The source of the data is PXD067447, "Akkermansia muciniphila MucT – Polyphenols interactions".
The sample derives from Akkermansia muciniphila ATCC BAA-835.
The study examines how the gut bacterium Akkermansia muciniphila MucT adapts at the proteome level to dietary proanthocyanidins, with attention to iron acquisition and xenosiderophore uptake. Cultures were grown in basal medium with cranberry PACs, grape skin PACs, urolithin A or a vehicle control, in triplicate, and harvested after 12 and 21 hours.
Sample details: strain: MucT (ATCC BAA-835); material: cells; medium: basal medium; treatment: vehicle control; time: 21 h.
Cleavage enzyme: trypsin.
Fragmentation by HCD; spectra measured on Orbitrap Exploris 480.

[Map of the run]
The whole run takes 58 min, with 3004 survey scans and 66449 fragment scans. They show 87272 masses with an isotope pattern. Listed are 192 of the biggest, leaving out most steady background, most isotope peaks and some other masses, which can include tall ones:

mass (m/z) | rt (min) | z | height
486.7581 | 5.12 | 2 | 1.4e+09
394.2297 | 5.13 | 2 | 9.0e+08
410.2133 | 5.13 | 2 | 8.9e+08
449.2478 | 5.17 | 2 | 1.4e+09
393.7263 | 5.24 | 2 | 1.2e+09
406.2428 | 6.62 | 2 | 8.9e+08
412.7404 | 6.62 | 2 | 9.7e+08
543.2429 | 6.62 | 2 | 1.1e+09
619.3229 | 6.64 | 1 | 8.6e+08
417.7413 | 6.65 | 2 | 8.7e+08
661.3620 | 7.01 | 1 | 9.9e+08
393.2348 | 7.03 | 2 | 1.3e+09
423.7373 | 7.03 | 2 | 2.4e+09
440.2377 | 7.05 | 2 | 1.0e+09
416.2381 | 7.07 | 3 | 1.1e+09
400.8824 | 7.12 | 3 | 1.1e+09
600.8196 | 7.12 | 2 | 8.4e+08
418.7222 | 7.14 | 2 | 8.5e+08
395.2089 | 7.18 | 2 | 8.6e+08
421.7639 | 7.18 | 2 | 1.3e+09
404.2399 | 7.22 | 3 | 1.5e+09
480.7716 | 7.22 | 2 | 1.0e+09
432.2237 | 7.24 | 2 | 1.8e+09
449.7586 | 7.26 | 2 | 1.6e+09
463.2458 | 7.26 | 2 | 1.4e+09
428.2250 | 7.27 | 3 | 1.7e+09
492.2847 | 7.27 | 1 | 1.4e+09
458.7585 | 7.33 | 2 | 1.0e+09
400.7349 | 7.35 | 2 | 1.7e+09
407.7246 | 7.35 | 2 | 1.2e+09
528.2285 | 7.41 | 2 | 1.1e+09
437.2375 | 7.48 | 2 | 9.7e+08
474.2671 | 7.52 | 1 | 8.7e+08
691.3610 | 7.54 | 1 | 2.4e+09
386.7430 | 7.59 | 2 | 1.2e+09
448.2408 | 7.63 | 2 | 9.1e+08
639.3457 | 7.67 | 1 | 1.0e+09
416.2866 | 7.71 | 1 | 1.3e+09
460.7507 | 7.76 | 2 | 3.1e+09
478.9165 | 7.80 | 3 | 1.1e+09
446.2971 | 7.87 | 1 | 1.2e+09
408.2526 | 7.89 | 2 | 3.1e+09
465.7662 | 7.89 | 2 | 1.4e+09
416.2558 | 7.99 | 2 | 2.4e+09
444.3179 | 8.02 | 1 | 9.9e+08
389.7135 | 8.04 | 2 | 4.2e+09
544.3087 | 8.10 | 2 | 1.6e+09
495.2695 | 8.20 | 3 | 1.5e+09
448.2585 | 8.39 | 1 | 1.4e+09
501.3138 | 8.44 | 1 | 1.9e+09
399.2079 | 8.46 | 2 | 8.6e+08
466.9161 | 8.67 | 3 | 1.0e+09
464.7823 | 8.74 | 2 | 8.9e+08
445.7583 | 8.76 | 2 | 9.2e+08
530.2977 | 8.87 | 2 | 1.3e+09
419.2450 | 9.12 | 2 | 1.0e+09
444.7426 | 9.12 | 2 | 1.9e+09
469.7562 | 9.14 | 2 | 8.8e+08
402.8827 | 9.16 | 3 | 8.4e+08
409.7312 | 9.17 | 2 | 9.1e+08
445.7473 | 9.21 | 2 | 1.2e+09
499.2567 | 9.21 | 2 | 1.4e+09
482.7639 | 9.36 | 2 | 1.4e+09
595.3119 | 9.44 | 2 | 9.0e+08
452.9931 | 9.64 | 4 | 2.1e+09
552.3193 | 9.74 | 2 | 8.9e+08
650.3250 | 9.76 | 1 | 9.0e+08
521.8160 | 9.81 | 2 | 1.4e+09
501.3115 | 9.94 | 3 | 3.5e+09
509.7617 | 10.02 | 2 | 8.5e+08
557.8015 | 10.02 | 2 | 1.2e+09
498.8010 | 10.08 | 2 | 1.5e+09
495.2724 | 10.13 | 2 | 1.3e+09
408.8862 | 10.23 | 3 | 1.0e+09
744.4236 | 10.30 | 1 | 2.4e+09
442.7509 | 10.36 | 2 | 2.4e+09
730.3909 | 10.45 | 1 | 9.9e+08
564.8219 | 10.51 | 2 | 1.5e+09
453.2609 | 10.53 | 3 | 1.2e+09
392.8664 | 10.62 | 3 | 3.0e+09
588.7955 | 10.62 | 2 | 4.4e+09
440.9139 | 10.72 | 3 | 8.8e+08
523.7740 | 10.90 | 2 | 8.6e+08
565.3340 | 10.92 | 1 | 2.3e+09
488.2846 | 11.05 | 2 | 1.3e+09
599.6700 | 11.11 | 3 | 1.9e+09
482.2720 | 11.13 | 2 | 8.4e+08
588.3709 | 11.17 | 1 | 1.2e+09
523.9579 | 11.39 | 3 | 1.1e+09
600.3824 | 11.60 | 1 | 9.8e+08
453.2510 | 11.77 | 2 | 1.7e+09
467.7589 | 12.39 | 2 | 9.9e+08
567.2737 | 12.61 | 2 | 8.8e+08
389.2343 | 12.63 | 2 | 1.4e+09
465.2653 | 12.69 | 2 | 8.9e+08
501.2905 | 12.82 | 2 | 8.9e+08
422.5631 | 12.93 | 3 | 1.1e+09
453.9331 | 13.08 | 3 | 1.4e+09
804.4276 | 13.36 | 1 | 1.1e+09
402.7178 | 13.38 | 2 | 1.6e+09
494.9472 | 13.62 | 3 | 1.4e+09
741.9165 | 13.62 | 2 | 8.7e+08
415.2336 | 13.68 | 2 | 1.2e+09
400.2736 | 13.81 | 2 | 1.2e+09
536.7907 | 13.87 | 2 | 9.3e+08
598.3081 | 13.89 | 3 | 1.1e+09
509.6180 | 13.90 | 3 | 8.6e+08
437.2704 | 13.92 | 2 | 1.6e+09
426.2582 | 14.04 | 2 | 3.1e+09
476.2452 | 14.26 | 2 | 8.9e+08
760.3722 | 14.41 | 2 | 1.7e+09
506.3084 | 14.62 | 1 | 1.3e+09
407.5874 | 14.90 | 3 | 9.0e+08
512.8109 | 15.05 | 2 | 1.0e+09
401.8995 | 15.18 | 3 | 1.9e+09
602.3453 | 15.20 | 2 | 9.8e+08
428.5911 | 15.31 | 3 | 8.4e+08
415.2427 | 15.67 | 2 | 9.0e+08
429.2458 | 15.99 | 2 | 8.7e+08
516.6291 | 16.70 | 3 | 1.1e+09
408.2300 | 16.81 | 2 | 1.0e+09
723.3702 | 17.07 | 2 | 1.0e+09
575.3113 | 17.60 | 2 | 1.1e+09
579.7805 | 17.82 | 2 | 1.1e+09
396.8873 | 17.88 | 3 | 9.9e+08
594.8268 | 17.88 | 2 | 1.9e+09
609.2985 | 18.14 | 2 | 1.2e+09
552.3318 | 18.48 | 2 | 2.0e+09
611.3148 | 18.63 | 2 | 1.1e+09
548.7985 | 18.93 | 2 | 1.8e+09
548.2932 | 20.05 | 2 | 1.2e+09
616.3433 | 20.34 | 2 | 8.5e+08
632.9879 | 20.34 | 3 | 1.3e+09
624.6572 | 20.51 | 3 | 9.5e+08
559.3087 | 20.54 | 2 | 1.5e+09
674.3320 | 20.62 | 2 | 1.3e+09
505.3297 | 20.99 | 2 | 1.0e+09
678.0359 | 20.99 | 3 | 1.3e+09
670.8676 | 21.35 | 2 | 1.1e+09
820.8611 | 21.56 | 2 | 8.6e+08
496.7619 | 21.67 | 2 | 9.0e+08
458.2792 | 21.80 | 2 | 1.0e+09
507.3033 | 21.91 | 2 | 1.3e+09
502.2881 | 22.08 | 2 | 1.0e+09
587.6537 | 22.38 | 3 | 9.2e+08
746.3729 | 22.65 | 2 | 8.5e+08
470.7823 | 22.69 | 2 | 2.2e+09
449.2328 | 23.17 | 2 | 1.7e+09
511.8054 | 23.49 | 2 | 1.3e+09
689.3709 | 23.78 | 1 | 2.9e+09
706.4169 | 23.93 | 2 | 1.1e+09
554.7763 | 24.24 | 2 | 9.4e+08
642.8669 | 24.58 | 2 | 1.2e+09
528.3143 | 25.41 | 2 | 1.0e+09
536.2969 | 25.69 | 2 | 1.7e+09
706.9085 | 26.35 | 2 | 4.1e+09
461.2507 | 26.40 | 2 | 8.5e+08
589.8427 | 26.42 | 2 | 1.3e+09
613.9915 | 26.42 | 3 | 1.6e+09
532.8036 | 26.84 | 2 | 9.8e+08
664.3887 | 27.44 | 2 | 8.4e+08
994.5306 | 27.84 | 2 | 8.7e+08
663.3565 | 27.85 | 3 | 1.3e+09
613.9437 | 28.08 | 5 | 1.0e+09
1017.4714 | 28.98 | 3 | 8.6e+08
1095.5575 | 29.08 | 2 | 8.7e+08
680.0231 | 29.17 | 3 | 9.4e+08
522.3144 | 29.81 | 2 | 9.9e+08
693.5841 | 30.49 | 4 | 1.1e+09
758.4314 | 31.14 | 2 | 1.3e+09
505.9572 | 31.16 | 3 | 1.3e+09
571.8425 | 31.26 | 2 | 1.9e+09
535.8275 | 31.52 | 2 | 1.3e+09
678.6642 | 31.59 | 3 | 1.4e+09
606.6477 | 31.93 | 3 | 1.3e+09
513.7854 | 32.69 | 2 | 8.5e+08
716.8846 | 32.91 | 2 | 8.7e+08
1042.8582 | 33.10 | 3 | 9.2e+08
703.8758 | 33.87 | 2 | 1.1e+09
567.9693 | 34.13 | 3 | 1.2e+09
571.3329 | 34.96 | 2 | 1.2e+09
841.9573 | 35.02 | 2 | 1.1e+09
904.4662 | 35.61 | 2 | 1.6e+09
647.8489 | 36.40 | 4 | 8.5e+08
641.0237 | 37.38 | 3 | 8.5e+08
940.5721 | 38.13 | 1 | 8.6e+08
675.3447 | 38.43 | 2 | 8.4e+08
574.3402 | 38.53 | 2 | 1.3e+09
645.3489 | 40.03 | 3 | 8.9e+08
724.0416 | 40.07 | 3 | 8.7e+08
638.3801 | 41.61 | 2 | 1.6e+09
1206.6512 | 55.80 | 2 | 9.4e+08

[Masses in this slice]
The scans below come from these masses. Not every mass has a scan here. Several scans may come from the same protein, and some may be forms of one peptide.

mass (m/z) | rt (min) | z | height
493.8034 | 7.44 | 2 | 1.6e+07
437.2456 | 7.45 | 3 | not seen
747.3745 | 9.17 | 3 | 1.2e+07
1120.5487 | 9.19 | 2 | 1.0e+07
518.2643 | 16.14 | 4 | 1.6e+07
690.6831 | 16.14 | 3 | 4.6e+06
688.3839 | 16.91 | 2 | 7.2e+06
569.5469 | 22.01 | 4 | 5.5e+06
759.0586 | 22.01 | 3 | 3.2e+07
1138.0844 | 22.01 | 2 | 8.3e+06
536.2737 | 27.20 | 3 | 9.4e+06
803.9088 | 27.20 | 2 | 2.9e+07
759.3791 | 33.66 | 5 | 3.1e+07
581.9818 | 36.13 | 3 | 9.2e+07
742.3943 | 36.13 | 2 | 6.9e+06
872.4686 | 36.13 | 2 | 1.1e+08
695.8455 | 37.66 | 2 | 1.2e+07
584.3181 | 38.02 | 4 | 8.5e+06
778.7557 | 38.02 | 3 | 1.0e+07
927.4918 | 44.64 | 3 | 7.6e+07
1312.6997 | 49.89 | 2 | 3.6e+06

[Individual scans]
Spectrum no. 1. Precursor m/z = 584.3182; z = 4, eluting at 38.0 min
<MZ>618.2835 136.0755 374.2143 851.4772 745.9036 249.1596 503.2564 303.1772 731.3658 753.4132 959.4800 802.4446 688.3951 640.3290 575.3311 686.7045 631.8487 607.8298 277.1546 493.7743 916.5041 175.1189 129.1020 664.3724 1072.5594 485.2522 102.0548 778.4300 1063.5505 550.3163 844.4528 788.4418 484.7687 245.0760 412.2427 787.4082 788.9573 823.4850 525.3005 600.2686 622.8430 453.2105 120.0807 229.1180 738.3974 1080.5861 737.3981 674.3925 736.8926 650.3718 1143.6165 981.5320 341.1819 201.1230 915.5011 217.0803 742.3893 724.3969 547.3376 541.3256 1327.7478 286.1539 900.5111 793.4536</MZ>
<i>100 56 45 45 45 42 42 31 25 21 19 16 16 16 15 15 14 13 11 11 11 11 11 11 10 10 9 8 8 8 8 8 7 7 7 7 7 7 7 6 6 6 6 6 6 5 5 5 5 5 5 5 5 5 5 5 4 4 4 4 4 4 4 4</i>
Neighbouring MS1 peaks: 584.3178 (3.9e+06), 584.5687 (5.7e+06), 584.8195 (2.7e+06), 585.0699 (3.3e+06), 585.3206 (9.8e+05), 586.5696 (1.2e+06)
Top hit: YLTGRFLPDKAIDILDEAGAR
Conf.: firm, 99%
Source protein: ATPase AAA-2 domain protein (Amuc_0059, B2ULB6)
Peak assignments:
y1: 175.1189
y3: 303.1772
y4: 374.2143
y5: 503.2564
y6: 618.2835
y7: 731.3658
y8: 844.4528
y9: 959.4800
y10: 1072.5594
y14^2: 742.3893
y19^3: 686.7045
y20^3: 724.3969
b2: 277.1546
b6: 738.3974
b7: 851.4772
b9: 1063.5505
b11^2: 631.8487
b12^2: 688.3951
b13^2: 745.9036
b14^2: 802.4446
b16^2: 916.5041
y3-NH3: 286.1539
y6-H2O: 600.2686
b11-H2O^2: 622.8430
b13-H2O^2: 736.8926
a2: 249.1596
a7: 823.4850
int(ID-CO): 201.1230
int(DE-CO): 217.0803
int(ID): 229.1180
int(DE): 245.0760
int(PDK): 341.1819
int(PDKAI): 525.3005
int(PDKAID): 640.3290
E immonium: 102.0548
F immonium: 120.0807
Y immonium: 136.0755
b13-H2O^2 M+1: 737.3981

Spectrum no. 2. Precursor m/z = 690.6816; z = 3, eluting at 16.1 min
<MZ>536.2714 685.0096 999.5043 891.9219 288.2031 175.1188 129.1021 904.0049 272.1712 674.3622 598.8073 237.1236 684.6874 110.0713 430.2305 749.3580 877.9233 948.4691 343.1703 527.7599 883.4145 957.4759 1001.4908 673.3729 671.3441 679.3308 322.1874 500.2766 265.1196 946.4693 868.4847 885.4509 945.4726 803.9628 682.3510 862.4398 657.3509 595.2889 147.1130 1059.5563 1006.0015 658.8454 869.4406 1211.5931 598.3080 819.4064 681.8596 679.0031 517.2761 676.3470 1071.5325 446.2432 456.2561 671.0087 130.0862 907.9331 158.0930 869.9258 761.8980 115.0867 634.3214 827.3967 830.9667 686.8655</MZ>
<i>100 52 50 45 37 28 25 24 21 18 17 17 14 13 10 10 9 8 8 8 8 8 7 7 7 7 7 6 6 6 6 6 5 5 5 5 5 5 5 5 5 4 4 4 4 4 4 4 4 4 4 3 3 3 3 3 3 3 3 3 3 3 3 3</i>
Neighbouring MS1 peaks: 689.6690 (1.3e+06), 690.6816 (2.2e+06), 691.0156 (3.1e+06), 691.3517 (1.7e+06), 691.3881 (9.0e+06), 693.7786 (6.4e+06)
Top hit: RVSQMTRPDHISNMEIR
Conf.: firm, 99%
Source protein: ATPase AAA-2 domain protein (Amuc_0059, B2ULB6)
Peak assignments:
y1: 175.1188
y2: 288.2031
y6: 749.3580
y7: 862.4398
y8: 999.5043
y10: 1211.5931
y15^2: 907.9331
y16^2: 957.4759
b7^2: 430.2305
b9: 1071.5325
b9^2: 536.2714
b14^2: 827.3967
b15^2: 891.9219
b16^2: 948.4691
y1-NH3: 158.0930
b6-H2O^2: 343.1703
b9-NH3^2: 527.7599
b15-NH3^2: 883.4145
precursor-H2O^3: 684.6874
precursor-NH3^3: 685.0096
H immonium: 110.0713

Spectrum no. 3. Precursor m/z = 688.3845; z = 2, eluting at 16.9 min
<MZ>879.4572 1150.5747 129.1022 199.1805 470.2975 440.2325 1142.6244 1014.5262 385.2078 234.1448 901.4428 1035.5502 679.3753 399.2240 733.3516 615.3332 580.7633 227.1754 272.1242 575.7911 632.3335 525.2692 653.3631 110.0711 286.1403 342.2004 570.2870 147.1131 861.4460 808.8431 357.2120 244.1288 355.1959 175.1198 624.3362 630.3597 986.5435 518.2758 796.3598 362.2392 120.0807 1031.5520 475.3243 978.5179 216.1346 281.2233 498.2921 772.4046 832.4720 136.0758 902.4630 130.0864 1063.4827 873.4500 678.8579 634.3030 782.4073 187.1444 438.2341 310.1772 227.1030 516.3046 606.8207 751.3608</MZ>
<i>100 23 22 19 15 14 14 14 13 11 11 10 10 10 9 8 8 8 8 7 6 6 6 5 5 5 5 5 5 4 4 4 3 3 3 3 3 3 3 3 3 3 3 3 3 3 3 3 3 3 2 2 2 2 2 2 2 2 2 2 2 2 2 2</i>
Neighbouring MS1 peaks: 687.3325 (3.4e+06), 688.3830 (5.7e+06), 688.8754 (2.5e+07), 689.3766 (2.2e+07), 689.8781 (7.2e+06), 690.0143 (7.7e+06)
Top hit: LLRMEEELKSK
Conf.: good, 95%
Source protein: ATPase AAA-2 domain protein (Amuc_0059, B2ULB6)
Peak assignments:
y1: 147.1131
y2: 234.1448
y3: 362.2392
y4: 475.3243
b2: 227.1754
b6: 772.4046
b7: 901.4428
b8: 1014.5262
b9: 1142.6244
b10^2: 615.3332
y1-H2O: 129.1022
y1-NH3: 130.0864
y2-H2O: 216.1346
b10-NH3^2: 606.8207
a2: 199.1805
a7: 873.4500
precursor-H2O^2: 679.3753
Probably co-isolated: LLDGVPEKSGAYK/2 at m/z 688.88, with y2 310.1772, b3 342.2004, b4 399.2240, y4 438.2341, b5 498.2921, y5 525.2692, y6 653.3631, y7 782.4073, y8 879.4572, y10 1035.5502, y11 1150.5747

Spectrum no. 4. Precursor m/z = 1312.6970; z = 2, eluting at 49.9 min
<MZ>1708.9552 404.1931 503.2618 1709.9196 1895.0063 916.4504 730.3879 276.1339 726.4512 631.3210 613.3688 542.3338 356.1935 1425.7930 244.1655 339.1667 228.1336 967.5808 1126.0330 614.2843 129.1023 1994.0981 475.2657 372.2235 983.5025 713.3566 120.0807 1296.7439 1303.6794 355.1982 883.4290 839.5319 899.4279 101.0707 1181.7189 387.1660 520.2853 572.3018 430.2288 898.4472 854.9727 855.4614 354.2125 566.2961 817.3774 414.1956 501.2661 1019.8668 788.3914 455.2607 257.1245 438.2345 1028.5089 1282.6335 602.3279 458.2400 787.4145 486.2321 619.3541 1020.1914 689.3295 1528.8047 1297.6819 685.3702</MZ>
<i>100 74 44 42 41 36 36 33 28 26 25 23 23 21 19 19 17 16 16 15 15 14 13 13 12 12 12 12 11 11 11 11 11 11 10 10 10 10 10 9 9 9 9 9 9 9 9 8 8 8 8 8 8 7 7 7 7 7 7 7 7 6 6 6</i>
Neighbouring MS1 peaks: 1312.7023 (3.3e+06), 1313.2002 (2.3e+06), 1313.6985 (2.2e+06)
Top hit: FQQVQVGEPSVEDTIQILAGIQPK
Conf.: firm, 99%
Source protein: ATPase AAA-2 domain protein (Amuc_0059, B2ULB6)
Peak assignments:
y2: 244.1655
y3: 372.2235
y5: 542.3338
y6: 613.3688
y7: 726.4512
y8: 839.5319
y9: 967.5808
y11: 1181.7189
y12: 1296.7439
y13: 1425.7930
y16: 1708.9552
y16^2: 854.9727
y18: 1895.0063
y19: 1994.0981
b2: 276.1339
b3: 404.1931
b4: 503.2618
b5: 631.3210
b6: 730.3879
b7: 787.4145
b8: 916.4504
y1-H2O: 129.1023
y3-H2O: 354.2125
y3-NH3: 355.1982
b3-NH3: 387.1660
b4-NH3: 486.2321
b5-NH3: 614.2843
b6-NH3: 713.3566
b8-H2O: 898.4472
b8-NH3: 899.4279
a4: 475.2657
precursor-H2O^2: 1303.6794
int(QV): 228.1336
int(QQ): 257.1245
int(QQV): 356.1935
int(QVGE): 414.1956
int(QVQV): 455.2607
Q immonium: 101.0707
F immonium: 120.0807

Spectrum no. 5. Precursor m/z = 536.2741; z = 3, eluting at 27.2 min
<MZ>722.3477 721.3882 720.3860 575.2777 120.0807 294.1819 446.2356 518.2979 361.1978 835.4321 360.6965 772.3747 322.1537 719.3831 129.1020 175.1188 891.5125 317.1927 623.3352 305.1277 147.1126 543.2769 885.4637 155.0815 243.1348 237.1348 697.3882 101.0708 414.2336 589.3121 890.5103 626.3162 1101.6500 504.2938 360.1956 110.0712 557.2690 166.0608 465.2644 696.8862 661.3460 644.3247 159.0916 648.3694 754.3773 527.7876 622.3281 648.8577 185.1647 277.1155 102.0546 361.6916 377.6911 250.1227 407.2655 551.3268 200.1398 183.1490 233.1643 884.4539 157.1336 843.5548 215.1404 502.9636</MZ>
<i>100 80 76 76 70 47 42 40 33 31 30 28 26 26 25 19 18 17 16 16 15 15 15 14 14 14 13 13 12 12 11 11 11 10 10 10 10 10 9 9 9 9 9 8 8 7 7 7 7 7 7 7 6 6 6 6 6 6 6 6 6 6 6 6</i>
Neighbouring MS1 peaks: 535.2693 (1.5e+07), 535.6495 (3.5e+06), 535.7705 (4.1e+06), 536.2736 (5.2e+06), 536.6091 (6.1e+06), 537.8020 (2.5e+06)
Top hit: DKAVETQLFEEAAR
Conf.: firm, 99%
Source protein: ATPase AAA-2 domain protein (Amuc_0059, B2ULB6)
Peak assignments:
y1: 175.1188
y3: 317.1927
y4: 446.2356
y5: 575.2777
y6: 722.3477
y7: 835.4321
b4: 414.2336
b5: 543.2769
b6: 644.3247
b8: 885.4637
y5-H2O: 557.2690
b6-H2O: 626.3162
b7-H2O: 754.3773
b7-H2O^2: 377.6911
Q immonium: 101.0708
E immonium: 102.0546
F immonium: 120.0807

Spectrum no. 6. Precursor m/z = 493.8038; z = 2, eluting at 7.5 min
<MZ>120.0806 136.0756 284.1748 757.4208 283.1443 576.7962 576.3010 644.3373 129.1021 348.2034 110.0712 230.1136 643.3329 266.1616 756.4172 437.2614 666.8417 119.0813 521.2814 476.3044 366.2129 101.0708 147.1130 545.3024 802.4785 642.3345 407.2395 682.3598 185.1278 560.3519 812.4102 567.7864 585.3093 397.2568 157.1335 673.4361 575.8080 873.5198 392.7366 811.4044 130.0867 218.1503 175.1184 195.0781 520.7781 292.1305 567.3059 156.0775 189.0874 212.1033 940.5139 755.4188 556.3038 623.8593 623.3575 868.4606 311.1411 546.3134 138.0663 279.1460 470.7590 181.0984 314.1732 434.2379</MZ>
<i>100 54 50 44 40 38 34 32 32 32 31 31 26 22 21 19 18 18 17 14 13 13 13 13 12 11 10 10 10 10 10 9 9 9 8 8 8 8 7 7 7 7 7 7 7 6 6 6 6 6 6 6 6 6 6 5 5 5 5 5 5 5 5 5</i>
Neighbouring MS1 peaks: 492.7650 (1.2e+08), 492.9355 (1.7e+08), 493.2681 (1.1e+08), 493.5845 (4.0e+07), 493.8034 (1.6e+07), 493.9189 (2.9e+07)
Top hit: IAEIKERK
Conf.: good, 90%
Source protein: ATPase AAA-2 domain protein (Amuc_0059, B2ULB6)
Peak assignments:
y1: 147.1130
y4: 560.3519
y5: 673.4361
y6: 802.4785
y7: 873.5198
y7^2: 437.2614
b2: 185.1278
b3: 314.1732
y1-H2O: 129.1021
y1-NH3: 130.0867
y6-H2O^2: 392.7366
a2: 157.1335

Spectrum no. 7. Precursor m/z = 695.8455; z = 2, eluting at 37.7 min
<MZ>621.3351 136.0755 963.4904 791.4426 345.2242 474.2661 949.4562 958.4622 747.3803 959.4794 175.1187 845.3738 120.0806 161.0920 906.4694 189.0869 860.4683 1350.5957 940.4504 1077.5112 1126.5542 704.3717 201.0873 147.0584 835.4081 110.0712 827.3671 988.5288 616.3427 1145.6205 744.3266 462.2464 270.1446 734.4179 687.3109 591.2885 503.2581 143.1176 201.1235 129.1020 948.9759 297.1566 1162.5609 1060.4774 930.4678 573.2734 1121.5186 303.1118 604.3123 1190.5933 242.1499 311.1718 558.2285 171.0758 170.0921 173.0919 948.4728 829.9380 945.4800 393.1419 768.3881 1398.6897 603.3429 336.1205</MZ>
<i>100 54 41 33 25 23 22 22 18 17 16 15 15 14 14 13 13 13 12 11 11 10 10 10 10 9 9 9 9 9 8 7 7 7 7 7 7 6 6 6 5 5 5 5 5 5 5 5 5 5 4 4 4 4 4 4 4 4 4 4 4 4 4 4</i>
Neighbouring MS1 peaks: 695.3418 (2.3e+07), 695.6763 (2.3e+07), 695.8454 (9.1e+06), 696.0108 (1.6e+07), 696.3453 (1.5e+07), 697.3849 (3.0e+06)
Top hit: AELQNMLETWR
Conf.: firm, 99%
Source protein: ATPase AAA-2 domain protein (Amuc_0059, B2ULB6)
Peak assignments:
y1: 175.1187
y3: 462.2464
y4: 591.2885
y5: 704.3717
y6: 835.4081
y7: 949.4562
y8: 1077.5112
y9: 1190.5933
b2: 201.0873
b6: 687.3109
y4-H2O: 573.2734
y8-NH3: 1060.4774
a2: 173.0919
Probably co-isolated: TSVFDHGTLYGDGIFEGIR/3 at m/z 695.34, with b2 189.0869, y3 345.2242, y4 474.2661, y5 621.3351, y6 734.4179, b7 744.3266, y7 791.4426, b8 845.3738, y8 906.4694, b9 958.4622, y9 963.4904, b10 1121.5186, y10 1126.5542, b13 1350.5957

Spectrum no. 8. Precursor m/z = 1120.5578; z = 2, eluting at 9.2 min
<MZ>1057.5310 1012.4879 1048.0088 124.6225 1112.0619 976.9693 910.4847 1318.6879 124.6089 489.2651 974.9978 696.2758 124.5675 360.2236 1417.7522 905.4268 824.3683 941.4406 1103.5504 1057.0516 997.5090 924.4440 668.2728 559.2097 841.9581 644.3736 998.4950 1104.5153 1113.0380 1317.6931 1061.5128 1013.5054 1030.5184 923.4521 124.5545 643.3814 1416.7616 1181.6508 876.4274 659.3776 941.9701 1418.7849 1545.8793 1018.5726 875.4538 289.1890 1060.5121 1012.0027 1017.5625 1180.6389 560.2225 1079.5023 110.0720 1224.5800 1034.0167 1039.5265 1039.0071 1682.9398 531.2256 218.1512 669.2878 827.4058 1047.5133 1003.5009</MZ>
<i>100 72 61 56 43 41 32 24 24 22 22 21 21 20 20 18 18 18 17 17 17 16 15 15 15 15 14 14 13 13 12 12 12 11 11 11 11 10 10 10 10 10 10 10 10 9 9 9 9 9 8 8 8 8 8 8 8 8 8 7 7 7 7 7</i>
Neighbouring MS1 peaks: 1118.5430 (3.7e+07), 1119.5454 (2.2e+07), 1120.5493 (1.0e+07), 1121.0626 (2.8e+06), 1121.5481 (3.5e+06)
Top hit: YEEHHKVHYTKEAVEAAAK
Conf.: firm, 99%
Source protein: ATPase AAA-2 domain protein (Amuc_0059, B2ULB6)
Peak assignments:
y2: 218.1512
y3: 289.1890
y4: 360.2236
y5: 489.2651
y7: 659.3776
y10: 1017.5625
y11: 1180.6389
y12: 1317.6931
y13: 1416.7616
y18^2: 1039.0071
b4: 559.2097
b5: 696.2758
b6: 824.3683
b7: 923.4521
b8: 1060.5121
b14^2: 876.4274
b17^2: 1012.0027
b18^2: 1047.5133
y18-NH3^2: 1030.5184
b7-H2O: 905.4268
a4: 531.2256
precursor-NH3^2: 1112.0619
H immonium: 110.0720
y10 M+1: 1018.5726
y11 M+1: 1181.6508

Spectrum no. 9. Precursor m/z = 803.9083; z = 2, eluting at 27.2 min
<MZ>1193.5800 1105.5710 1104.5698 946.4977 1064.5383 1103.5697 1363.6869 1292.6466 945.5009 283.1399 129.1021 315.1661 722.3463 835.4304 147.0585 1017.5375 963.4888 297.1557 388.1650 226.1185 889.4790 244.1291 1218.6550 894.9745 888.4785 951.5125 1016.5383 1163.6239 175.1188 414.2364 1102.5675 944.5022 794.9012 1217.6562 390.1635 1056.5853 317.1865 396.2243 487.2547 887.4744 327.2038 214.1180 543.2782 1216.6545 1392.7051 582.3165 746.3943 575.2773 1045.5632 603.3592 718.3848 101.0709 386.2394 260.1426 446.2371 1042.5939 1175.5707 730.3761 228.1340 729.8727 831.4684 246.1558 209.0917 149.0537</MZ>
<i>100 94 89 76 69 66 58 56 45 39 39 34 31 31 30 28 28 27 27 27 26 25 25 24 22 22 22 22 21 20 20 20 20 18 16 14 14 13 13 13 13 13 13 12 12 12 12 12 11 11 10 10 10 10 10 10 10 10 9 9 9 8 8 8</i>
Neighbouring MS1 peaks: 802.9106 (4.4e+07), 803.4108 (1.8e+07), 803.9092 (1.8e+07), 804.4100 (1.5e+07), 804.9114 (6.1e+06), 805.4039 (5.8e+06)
Same neutral mass as scan 5, in a different charge state and at about the same time. Recurring here: that scan's b4, b5, y1, y4, y5, y6 and y7.
Top hit: DKAVETQLFEEAAR
Conf.: firm, 99%
Source protein: ATPase AAA-2 domain protein (Amuc_0059, B2ULB6)
Peak assignments:
y1: 175.1188
y2: 246.1558
y4: 446.2371
y5: 575.2773
y6: 722.3463
y7: 835.4304
y8: 963.4888
y9: 1064.5383
y10: 1193.5800
y11: 1292.6466
y12: 1363.6869
y13^2: 746.3943
b2: 244.1291
b3: 315.1661
b4: 414.2364
b5: 543.2782
y10-H2O: 1175.5707
b2-H2O: 226.1185
b3-H2O: 297.1557
b4-H2O: 396.2243
a4: 386.2394
precursor-H2O^2: 794.9012
Q immonium: 101.0709

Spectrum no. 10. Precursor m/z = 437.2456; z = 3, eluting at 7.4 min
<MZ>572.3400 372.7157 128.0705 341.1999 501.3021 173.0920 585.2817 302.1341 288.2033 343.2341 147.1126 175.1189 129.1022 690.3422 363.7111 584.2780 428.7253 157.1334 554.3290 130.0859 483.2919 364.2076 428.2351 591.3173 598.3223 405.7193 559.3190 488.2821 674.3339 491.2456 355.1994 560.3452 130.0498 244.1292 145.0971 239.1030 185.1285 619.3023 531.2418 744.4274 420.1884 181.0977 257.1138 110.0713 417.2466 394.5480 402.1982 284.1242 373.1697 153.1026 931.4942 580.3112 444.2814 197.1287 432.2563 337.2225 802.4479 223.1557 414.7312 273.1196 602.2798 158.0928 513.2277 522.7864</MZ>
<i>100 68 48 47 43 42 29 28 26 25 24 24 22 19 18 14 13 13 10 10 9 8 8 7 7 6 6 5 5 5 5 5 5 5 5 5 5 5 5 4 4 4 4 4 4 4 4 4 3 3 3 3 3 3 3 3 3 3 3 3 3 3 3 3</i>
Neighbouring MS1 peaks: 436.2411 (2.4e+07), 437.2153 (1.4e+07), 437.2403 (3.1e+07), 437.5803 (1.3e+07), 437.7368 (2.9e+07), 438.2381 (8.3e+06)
Top hit: KHIEKDAALER
Conf.: good, 90%
Source protein: ATPase AAA-2 domain protein (Amuc_0059, B2ULB6)
Peak assignments:
y1: 175.1189
y3: 417.2466
y4: 488.2821
y5: 559.3190
y7: 802.4479
y8: 931.4942
y9^2: 522.7864
y10^2: 591.3173
y10^3: 394.5480
y1-NH3: 158.0928
H immonium: 110.0713

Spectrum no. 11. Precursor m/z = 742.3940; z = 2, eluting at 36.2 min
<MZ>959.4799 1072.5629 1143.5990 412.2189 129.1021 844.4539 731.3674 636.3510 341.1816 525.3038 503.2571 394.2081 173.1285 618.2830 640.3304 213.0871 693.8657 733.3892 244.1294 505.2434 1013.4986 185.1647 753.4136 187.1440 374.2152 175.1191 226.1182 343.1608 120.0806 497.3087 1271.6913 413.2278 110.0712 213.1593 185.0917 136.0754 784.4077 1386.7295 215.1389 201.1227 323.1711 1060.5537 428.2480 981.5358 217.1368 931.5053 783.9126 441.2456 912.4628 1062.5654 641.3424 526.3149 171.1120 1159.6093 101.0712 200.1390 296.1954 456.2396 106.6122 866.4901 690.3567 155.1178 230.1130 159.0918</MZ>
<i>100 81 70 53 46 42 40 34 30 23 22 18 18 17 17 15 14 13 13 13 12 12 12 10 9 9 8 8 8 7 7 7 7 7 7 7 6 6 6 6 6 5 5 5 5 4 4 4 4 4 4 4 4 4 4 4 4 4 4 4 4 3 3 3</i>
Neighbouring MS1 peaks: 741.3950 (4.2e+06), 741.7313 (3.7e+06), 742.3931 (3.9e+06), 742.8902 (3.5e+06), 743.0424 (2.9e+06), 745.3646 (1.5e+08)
Compared with scan 1, the neutral mass is about 850.47 Da lighter. Recurring here: that scan's y1, y4, y5, y6, y7, y8, y9 and y10. Shifted by that mass: scan 1's b9 to 213.0871 (b2 here).
Top hit: PDKAIDILDEAGAR
Conf.: firm, 99%
Source protein: ATPase AAA-2 domain protein (Amuc_0059, B2ULB6)
Peak assignments:
y1: 175.1191
y4: 374.2152
y5: 503.2571
y6: 618.2830
y7: 731.3674
y8: 844.4539
y9: 959.4799
y10: 1072.5629
y11: 1143.5990
y12: 1271.6913
y12^2: 636.3510
y13: 1386.7295
y13^2: 693.8657
b2: 213.0871
b3: 341.1816
b4: 412.2189
b5: 525.3038
b6: 640.3304
b7: 753.4136
b8: 866.4901
b3-H2O: 323.1711
b4-H2O: 394.2081
a2: 185.0917
a5: 497.3087
precursor-H2O^2: 733.3892
int(KA): 200.1390
int(DK): 244.1294
int(DKAI): 428.2480

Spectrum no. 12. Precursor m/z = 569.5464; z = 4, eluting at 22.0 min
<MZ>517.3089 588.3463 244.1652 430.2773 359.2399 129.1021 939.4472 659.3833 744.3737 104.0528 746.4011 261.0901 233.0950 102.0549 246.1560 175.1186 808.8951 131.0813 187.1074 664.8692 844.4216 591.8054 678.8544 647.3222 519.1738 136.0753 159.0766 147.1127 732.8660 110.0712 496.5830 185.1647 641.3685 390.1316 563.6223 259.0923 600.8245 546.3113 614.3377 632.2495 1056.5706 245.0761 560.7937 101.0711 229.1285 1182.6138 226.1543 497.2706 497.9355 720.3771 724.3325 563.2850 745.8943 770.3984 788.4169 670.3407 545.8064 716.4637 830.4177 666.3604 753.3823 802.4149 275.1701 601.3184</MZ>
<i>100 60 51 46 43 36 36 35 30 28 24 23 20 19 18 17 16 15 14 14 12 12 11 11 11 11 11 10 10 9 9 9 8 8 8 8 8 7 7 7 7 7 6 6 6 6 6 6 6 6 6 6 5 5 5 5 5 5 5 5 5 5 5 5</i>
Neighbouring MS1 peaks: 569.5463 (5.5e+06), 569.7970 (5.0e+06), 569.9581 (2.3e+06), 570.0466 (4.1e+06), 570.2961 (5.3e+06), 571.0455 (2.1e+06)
Top hit: MEEELKSKVIGQDEAASAIAR
Conf.: firm, 99%
Source protein: ATPase AAA-2 domain protein (Amuc_0059, B2ULB6)
Peak assignments:
y1: 175.1186
y2: 246.1560
y3: 359.2399
y4: 430.2773
y5: 517.3089
y6: 588.3463
y7: 659.3833
b2: 261.0901
b3: 390.1316
b4: 519.1738
b13^2: 744.3737
b13^3: 496.5830
b14^2: 808.8951
b15^2: 844.4216
y2-NH3: 229.1285
y7-H2O: 641.3685
a2: 233.0950
int(AS-CO): 131.0813
int(AS): 159.0766
int(DE): 245.0761
int(EE): 259.0923
Q immonium: 101.0711
E immonium: 102.0549
M immonium: 104.0528

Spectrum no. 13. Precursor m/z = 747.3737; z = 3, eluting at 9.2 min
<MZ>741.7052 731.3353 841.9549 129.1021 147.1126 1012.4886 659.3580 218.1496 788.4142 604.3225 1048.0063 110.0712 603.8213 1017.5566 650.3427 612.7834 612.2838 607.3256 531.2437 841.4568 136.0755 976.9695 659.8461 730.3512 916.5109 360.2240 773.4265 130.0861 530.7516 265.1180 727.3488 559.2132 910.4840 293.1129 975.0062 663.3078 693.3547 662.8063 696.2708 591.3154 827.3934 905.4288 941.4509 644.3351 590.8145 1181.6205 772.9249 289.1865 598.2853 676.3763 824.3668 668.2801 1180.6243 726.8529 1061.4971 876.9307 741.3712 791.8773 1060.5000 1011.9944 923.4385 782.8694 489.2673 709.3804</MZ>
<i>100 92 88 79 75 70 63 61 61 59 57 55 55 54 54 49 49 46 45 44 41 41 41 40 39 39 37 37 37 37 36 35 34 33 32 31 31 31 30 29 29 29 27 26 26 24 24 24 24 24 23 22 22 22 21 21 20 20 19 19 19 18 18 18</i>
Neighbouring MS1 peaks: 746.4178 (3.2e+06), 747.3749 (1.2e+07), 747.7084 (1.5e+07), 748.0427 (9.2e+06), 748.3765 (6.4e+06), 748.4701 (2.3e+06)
Same neutral mass as scan 8, in a different charge state and at about the same time. Shared peaks include scan 8's b8, b17^2, y2, y3, y4, y5, y10 and y11.
Top hit: YEEHHKVHYTKEAVEAAAK
Conf.: firm, 99%
Source protein: ATPase AAA-2 domain protein (Amuc_0059, B2ULB6)
Peak assignments:
y1: 147.1126
y2: 218.1496
y3: 289.1865
y4: 360.2240
y5: 489.2673
y8: 788.4142
y9: 916.5109
y10: 1017.5566
y11: 1180.6243
y11^2: 590.8145
y14^2: 772.9249
y15^2: 841.4568
b2: 293.1129
b4: 559.2132
b5: 696.2708
b6: 824.3668
b7: 923.4385
b8: 1060.5000
b8^2: 530.7516
b9^2: 612.2838
b10^2: 662.8063
b11^2: 726.8529
b17^2: 1011.9944
y1-H2O: 129.1021
y1-NH3: 130.0861
y12-H2O^2: 650.3427
b7-H2O: 905.4288
b12-NH3^2: 782.8694
a2: 265.1180
a5: 668.2801
precursor-H2O^3: 741.3712
precursor-NH3^3: 741.7052
H immonium: 110.0712
Y immonium: 136.0755
y11^2 M+1: 591.3154
b9^2 M+1: 612.7834
b10^2 M+1: 663.3078
b11^2 M+1: 727.3488
y14^2 M+1: 773.4265
y15^2 M+1: 841.9549
b8 M+1: 1061.4971
y11 M+1: 1181.6205

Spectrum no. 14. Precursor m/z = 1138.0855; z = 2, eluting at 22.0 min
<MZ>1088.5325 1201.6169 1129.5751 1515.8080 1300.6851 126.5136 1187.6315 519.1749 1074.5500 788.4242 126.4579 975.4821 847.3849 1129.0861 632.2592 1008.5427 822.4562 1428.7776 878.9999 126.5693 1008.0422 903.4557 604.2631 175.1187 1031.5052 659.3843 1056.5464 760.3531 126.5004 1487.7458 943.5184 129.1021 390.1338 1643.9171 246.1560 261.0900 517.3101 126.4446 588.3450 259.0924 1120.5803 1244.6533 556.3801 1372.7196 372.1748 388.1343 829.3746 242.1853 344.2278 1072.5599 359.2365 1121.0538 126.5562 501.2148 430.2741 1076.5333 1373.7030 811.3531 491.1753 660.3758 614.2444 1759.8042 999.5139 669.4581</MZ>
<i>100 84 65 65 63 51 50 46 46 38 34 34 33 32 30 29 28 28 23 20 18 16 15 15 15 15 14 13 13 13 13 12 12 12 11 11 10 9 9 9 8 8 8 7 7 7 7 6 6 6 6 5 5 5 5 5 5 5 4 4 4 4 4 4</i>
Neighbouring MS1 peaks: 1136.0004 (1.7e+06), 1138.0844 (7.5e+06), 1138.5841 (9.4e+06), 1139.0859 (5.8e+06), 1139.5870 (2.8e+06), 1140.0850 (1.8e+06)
The same neutral mass as scan 12, at another charge and at about the same time. The peaks in common include scan 12's b4, y1, y2, y3, y4, y5, y6 and y7.
Top hit: MEEELKSKVIGQDEAASAIAR
Conf.: firm, 99%
Source protein: ATPase AAA-2 domain protein (Amuc_0059, B2ULB6)
Peak assignments:
y1: 175.1187
y2: 246.1560
y3: 359.2365
y4: 430.2741
y5: 517.3101
y6: 588.3450
y7: 659.3843
y8: 788.4242
y9: 903.4557
y10: 1031.5052
y11: 1088.5325
y12: 1201.6169
y13: 1300.6851
y14: 1428.7776
y15: 1515.8080
y16: 1643.9171
y16^2: 822.4562
y17^2: 878.9999
y18^2: 943.5184
y19^2: 1008.0422
y20^2: 1072.5599
b2: 261.0900
b3: 390.1338
b4: 519.1749
b5: 632.2592
b6: 760.3531
b7: 847.3849
b8: 975.4821
b9: 1074.5500
b10: 1187.6315
b11: 1244.6533
b12: 1372.7196
b13: 1487.7458
b5-H2O: 614.2444
b7-H2O: 829.3746
b9-H2O: 1056.5464
a5: 604.2631
precursor-H2O^2: 1129.0861
precursor-NH3^2: 1129.5751
int(LK): 242.1853
int(EE): 259.0924
int(KSK): 344.2278
int(EEL): 372.1748
int(EEE): 388.1343
int(EEEL): 501.2148
y19^2 M+1: 1008.5427

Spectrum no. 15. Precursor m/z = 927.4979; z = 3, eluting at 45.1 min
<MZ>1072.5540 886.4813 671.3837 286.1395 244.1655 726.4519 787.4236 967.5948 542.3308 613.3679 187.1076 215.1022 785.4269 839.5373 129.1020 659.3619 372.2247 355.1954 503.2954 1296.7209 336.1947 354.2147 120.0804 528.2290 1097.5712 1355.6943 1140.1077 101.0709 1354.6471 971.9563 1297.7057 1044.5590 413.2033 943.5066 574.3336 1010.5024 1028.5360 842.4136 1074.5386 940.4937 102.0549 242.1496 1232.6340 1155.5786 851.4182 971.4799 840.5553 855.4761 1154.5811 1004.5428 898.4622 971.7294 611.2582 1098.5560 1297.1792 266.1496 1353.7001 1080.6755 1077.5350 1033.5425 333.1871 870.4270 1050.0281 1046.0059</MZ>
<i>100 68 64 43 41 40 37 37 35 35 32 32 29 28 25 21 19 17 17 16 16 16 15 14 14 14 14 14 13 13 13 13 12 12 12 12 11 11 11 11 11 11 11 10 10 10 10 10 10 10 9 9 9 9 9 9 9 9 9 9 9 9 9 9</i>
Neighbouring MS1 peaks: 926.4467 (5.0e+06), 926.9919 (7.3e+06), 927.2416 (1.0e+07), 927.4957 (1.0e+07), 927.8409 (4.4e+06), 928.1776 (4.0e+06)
Relative to scan 4, the neutral mass is about 156.09 Da heavier. Shared peaks include scan 4's y2, y3, y5, y6, y7, y8 and y9. Shifted by that mass: that scan's b4 to 659.3619 (b5 here), b5 to 787.4236 (b6 here), b6 to 886.4813 (b7 here), b7 to 943.5066 (b8 here), b8 to 1072.5540 (b9 here).
Top hit: RFQQVQVGEPSVEDTIQILAGIQPK
Conf.: good, 90%
Source protein: ATPase AAA-2 domain protein (Amuc_0059, B2ULB6)
Peak assignments:
y2: 244.1655
y3: 372.2247
y5: 542.3308
y6: 613.3679
y7: 726.4519
y8: 839.5373
y9: 967.5948
y10: 1080.6755
b5: 659.3619
b6: 787.4236
b7: 886.4813
b8: 943.5066
b9: 1072.5540
b12: 1355.6943
b17^2: 971.4799
y1-H2O: 129.1020
y3-H2O: 354.2147
y3-NH3: 355.1954
b16-H2O^2: 898.4622
a9: 1044.5590
int(SV): 187.1076
int(IQ): 242.1496
int(EPSV): 413.2033
int(PSVED): 528.2290
Q immonium: 101.0709
E immonium: 102.0549
F immonium: 120.0804
Probably co-isolated: DVALGPEQFVLHRVPGLFSVDGQENLTNPAGLTGR/4 at m/z 926.74, with b2 215.1022, b3 286.1395, y3 333.1871, y5 503.2954, y6 574.3336, y7 671.3837, y8 785.4269

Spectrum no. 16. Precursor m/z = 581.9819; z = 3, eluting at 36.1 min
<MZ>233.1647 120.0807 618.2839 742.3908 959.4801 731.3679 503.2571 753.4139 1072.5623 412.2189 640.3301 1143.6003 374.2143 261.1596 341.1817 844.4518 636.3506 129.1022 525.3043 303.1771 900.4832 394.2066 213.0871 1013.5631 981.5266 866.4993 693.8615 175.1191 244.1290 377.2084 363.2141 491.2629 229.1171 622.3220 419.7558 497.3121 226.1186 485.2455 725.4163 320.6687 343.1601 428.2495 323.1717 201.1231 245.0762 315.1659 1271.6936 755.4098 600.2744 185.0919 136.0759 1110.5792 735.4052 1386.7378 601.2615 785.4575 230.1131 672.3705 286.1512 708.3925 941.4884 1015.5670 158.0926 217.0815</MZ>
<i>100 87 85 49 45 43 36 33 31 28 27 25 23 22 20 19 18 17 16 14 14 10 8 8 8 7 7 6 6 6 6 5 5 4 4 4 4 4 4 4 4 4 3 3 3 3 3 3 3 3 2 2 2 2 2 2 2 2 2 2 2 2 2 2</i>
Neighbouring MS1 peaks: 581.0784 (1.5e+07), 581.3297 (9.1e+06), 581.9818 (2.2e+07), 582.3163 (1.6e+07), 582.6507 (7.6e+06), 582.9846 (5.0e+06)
Against scan 11, the neutral mass is about 260.15 Da heavier. The two peak together, so the shorter may have broken off the longer in the ion source. The peaks in common include that scan's y7, y8, y9, y10, y11, y12, y12^2 and y13^2. Shifted by that mass: scan 11's b4 to 672.3705 (b6 here), b5 to 785.4575 (b7 here), b6 to 900.4832 (b8 here), b7 to 1013.5631 (b9 here).
Top hit: FLPDKAIDILDEAGAR
Conf.: firm, 99%
Source protein: ATPase AAA-2 domain protein (Amuc_0059, B2ULB6)
Peak assignments:
y1: 175.1191
y3: 303.1771
y4: 374.2143
y5: 503.2571
y6: 618.2839
y7: 731.3679
y8: 844.4518
y9: 959.4801
y10: 1072.5623
y11: 1143.6003
y12: 1271.6936
y12^2: 636.3506
y13^2: 693.8615
y14^2: 742.3908
b2: 261.1596
b6: 672.3705
b7: 785.4575
b8: 900.4832
b9: 1013.5631
y1-NH3: 158.0926
y3-NH3: 286.1512
y5-H2O: 485.2455
y6-H2O: 600.2744
y6-NH3: 601.2615
a2: 233.1647
int(PD-CO): 185.0919
int(ID-CO): 201.1231
int(PD): 213.0871
int(DE-CO): 217.0815
int(ID): 229.1171
int(DK): 244.1290
int(DE): 245.0762
int(DKA): 315.1659
int(PDK): 341.1817
int(PDKA): 412.2189
int(DKAI): 428.2495
int(PDKAI): 525.3043
int(PDKAID): 640.3301
F immonium: 120.0807

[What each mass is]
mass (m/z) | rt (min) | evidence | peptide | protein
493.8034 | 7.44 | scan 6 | IAEIKERK | ATPase AAA-2 domain protein (B2ULB6)
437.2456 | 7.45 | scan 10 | KHIEKDAALER | ATPase AAA-2 domain protein (B2ULB6)
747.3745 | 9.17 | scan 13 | YEEHHKVHYTKEAVEAAAK | ATPase AAA-2 domain protein (B2ULB6)
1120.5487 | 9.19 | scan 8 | YEEHHKVHYTKEAVEAAAK | ATPase AAA-2 domain protein (B2ULB6)
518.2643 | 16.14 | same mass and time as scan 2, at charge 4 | RVSQMTRPDHISNMEIR | ATPase AAA-2 domain protein (B2ULB6)
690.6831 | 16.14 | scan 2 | RVSQMTRPDHISNMEIR | ATPase AAA-2 domain protein (B2ULB6)
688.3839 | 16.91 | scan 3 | LLRMEEELKSK | ATPase AAA-2 domain protein (B2ULB6)
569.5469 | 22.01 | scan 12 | MEEELKSKVIGQDEAASAIAR | ATPase AAA-2 domain protein (B2ULB6)
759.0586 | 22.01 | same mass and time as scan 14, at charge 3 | MEEELKSKVIGQDEAASAIAR | ATPase AAA-2 domain protein (B2ULB6)
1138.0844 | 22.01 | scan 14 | MEEELKSKVIGQDEAASAIAR | ATPase AAA-2 domain protein (B2ULB6)
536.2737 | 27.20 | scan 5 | DKAVETQLFEEAAR | ATPase AAA-2 domain protein (B2ULB6)
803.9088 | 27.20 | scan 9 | DKAVETQLFEEAAR | ATPase AAA-2 domain protein (B2ULB6)
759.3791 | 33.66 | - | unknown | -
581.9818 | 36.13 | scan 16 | FLPDKAIDILDEAGAR | ATPase AAA-2 domain protein (B2ULB6)
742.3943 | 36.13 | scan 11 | PDKAIDILDEAGAR | ATPase AAA-2 domain protein (B2ULB6)
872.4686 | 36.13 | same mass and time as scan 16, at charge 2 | FLPDKAIDILDEAGAR | ATPase AAA-2 domain protein (B2ULB6)
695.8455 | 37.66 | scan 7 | AELQNMLETWR | ATPase AAA-2 domain protein (B2ULB6)
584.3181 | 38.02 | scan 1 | YLTGRFLPDKAIDILDEAGAR | ATPase AAA-2 domain protein (B2ULB6)
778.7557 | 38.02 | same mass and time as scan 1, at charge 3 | YLTGRFLPDKAIDILDEAGAR | ATPase AAA-2 domain protein (B2ULB6)
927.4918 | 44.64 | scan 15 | RFQQVQVGEPSVEDTIQILAGIQPK | ATPase AAA-2 domain protein (B2ULB6)
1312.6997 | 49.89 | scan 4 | FQQVQVGEPSVEDTIQILAGIQPK | ATPase AAA-2 domain protein (B2ULB6)

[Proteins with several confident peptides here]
- Scans 1, 2, 3, 4, 5, 6, 7, 8, 9, 10, 11, 12, 13, 14, 15 and 16: 13 peptides of ATPase AAA-2 domain protein (Amuc_0059, B2ULB6). These scans cover residues 351-405, 410-430, 432-470, 480-490 and 528-551 of its 860 residues.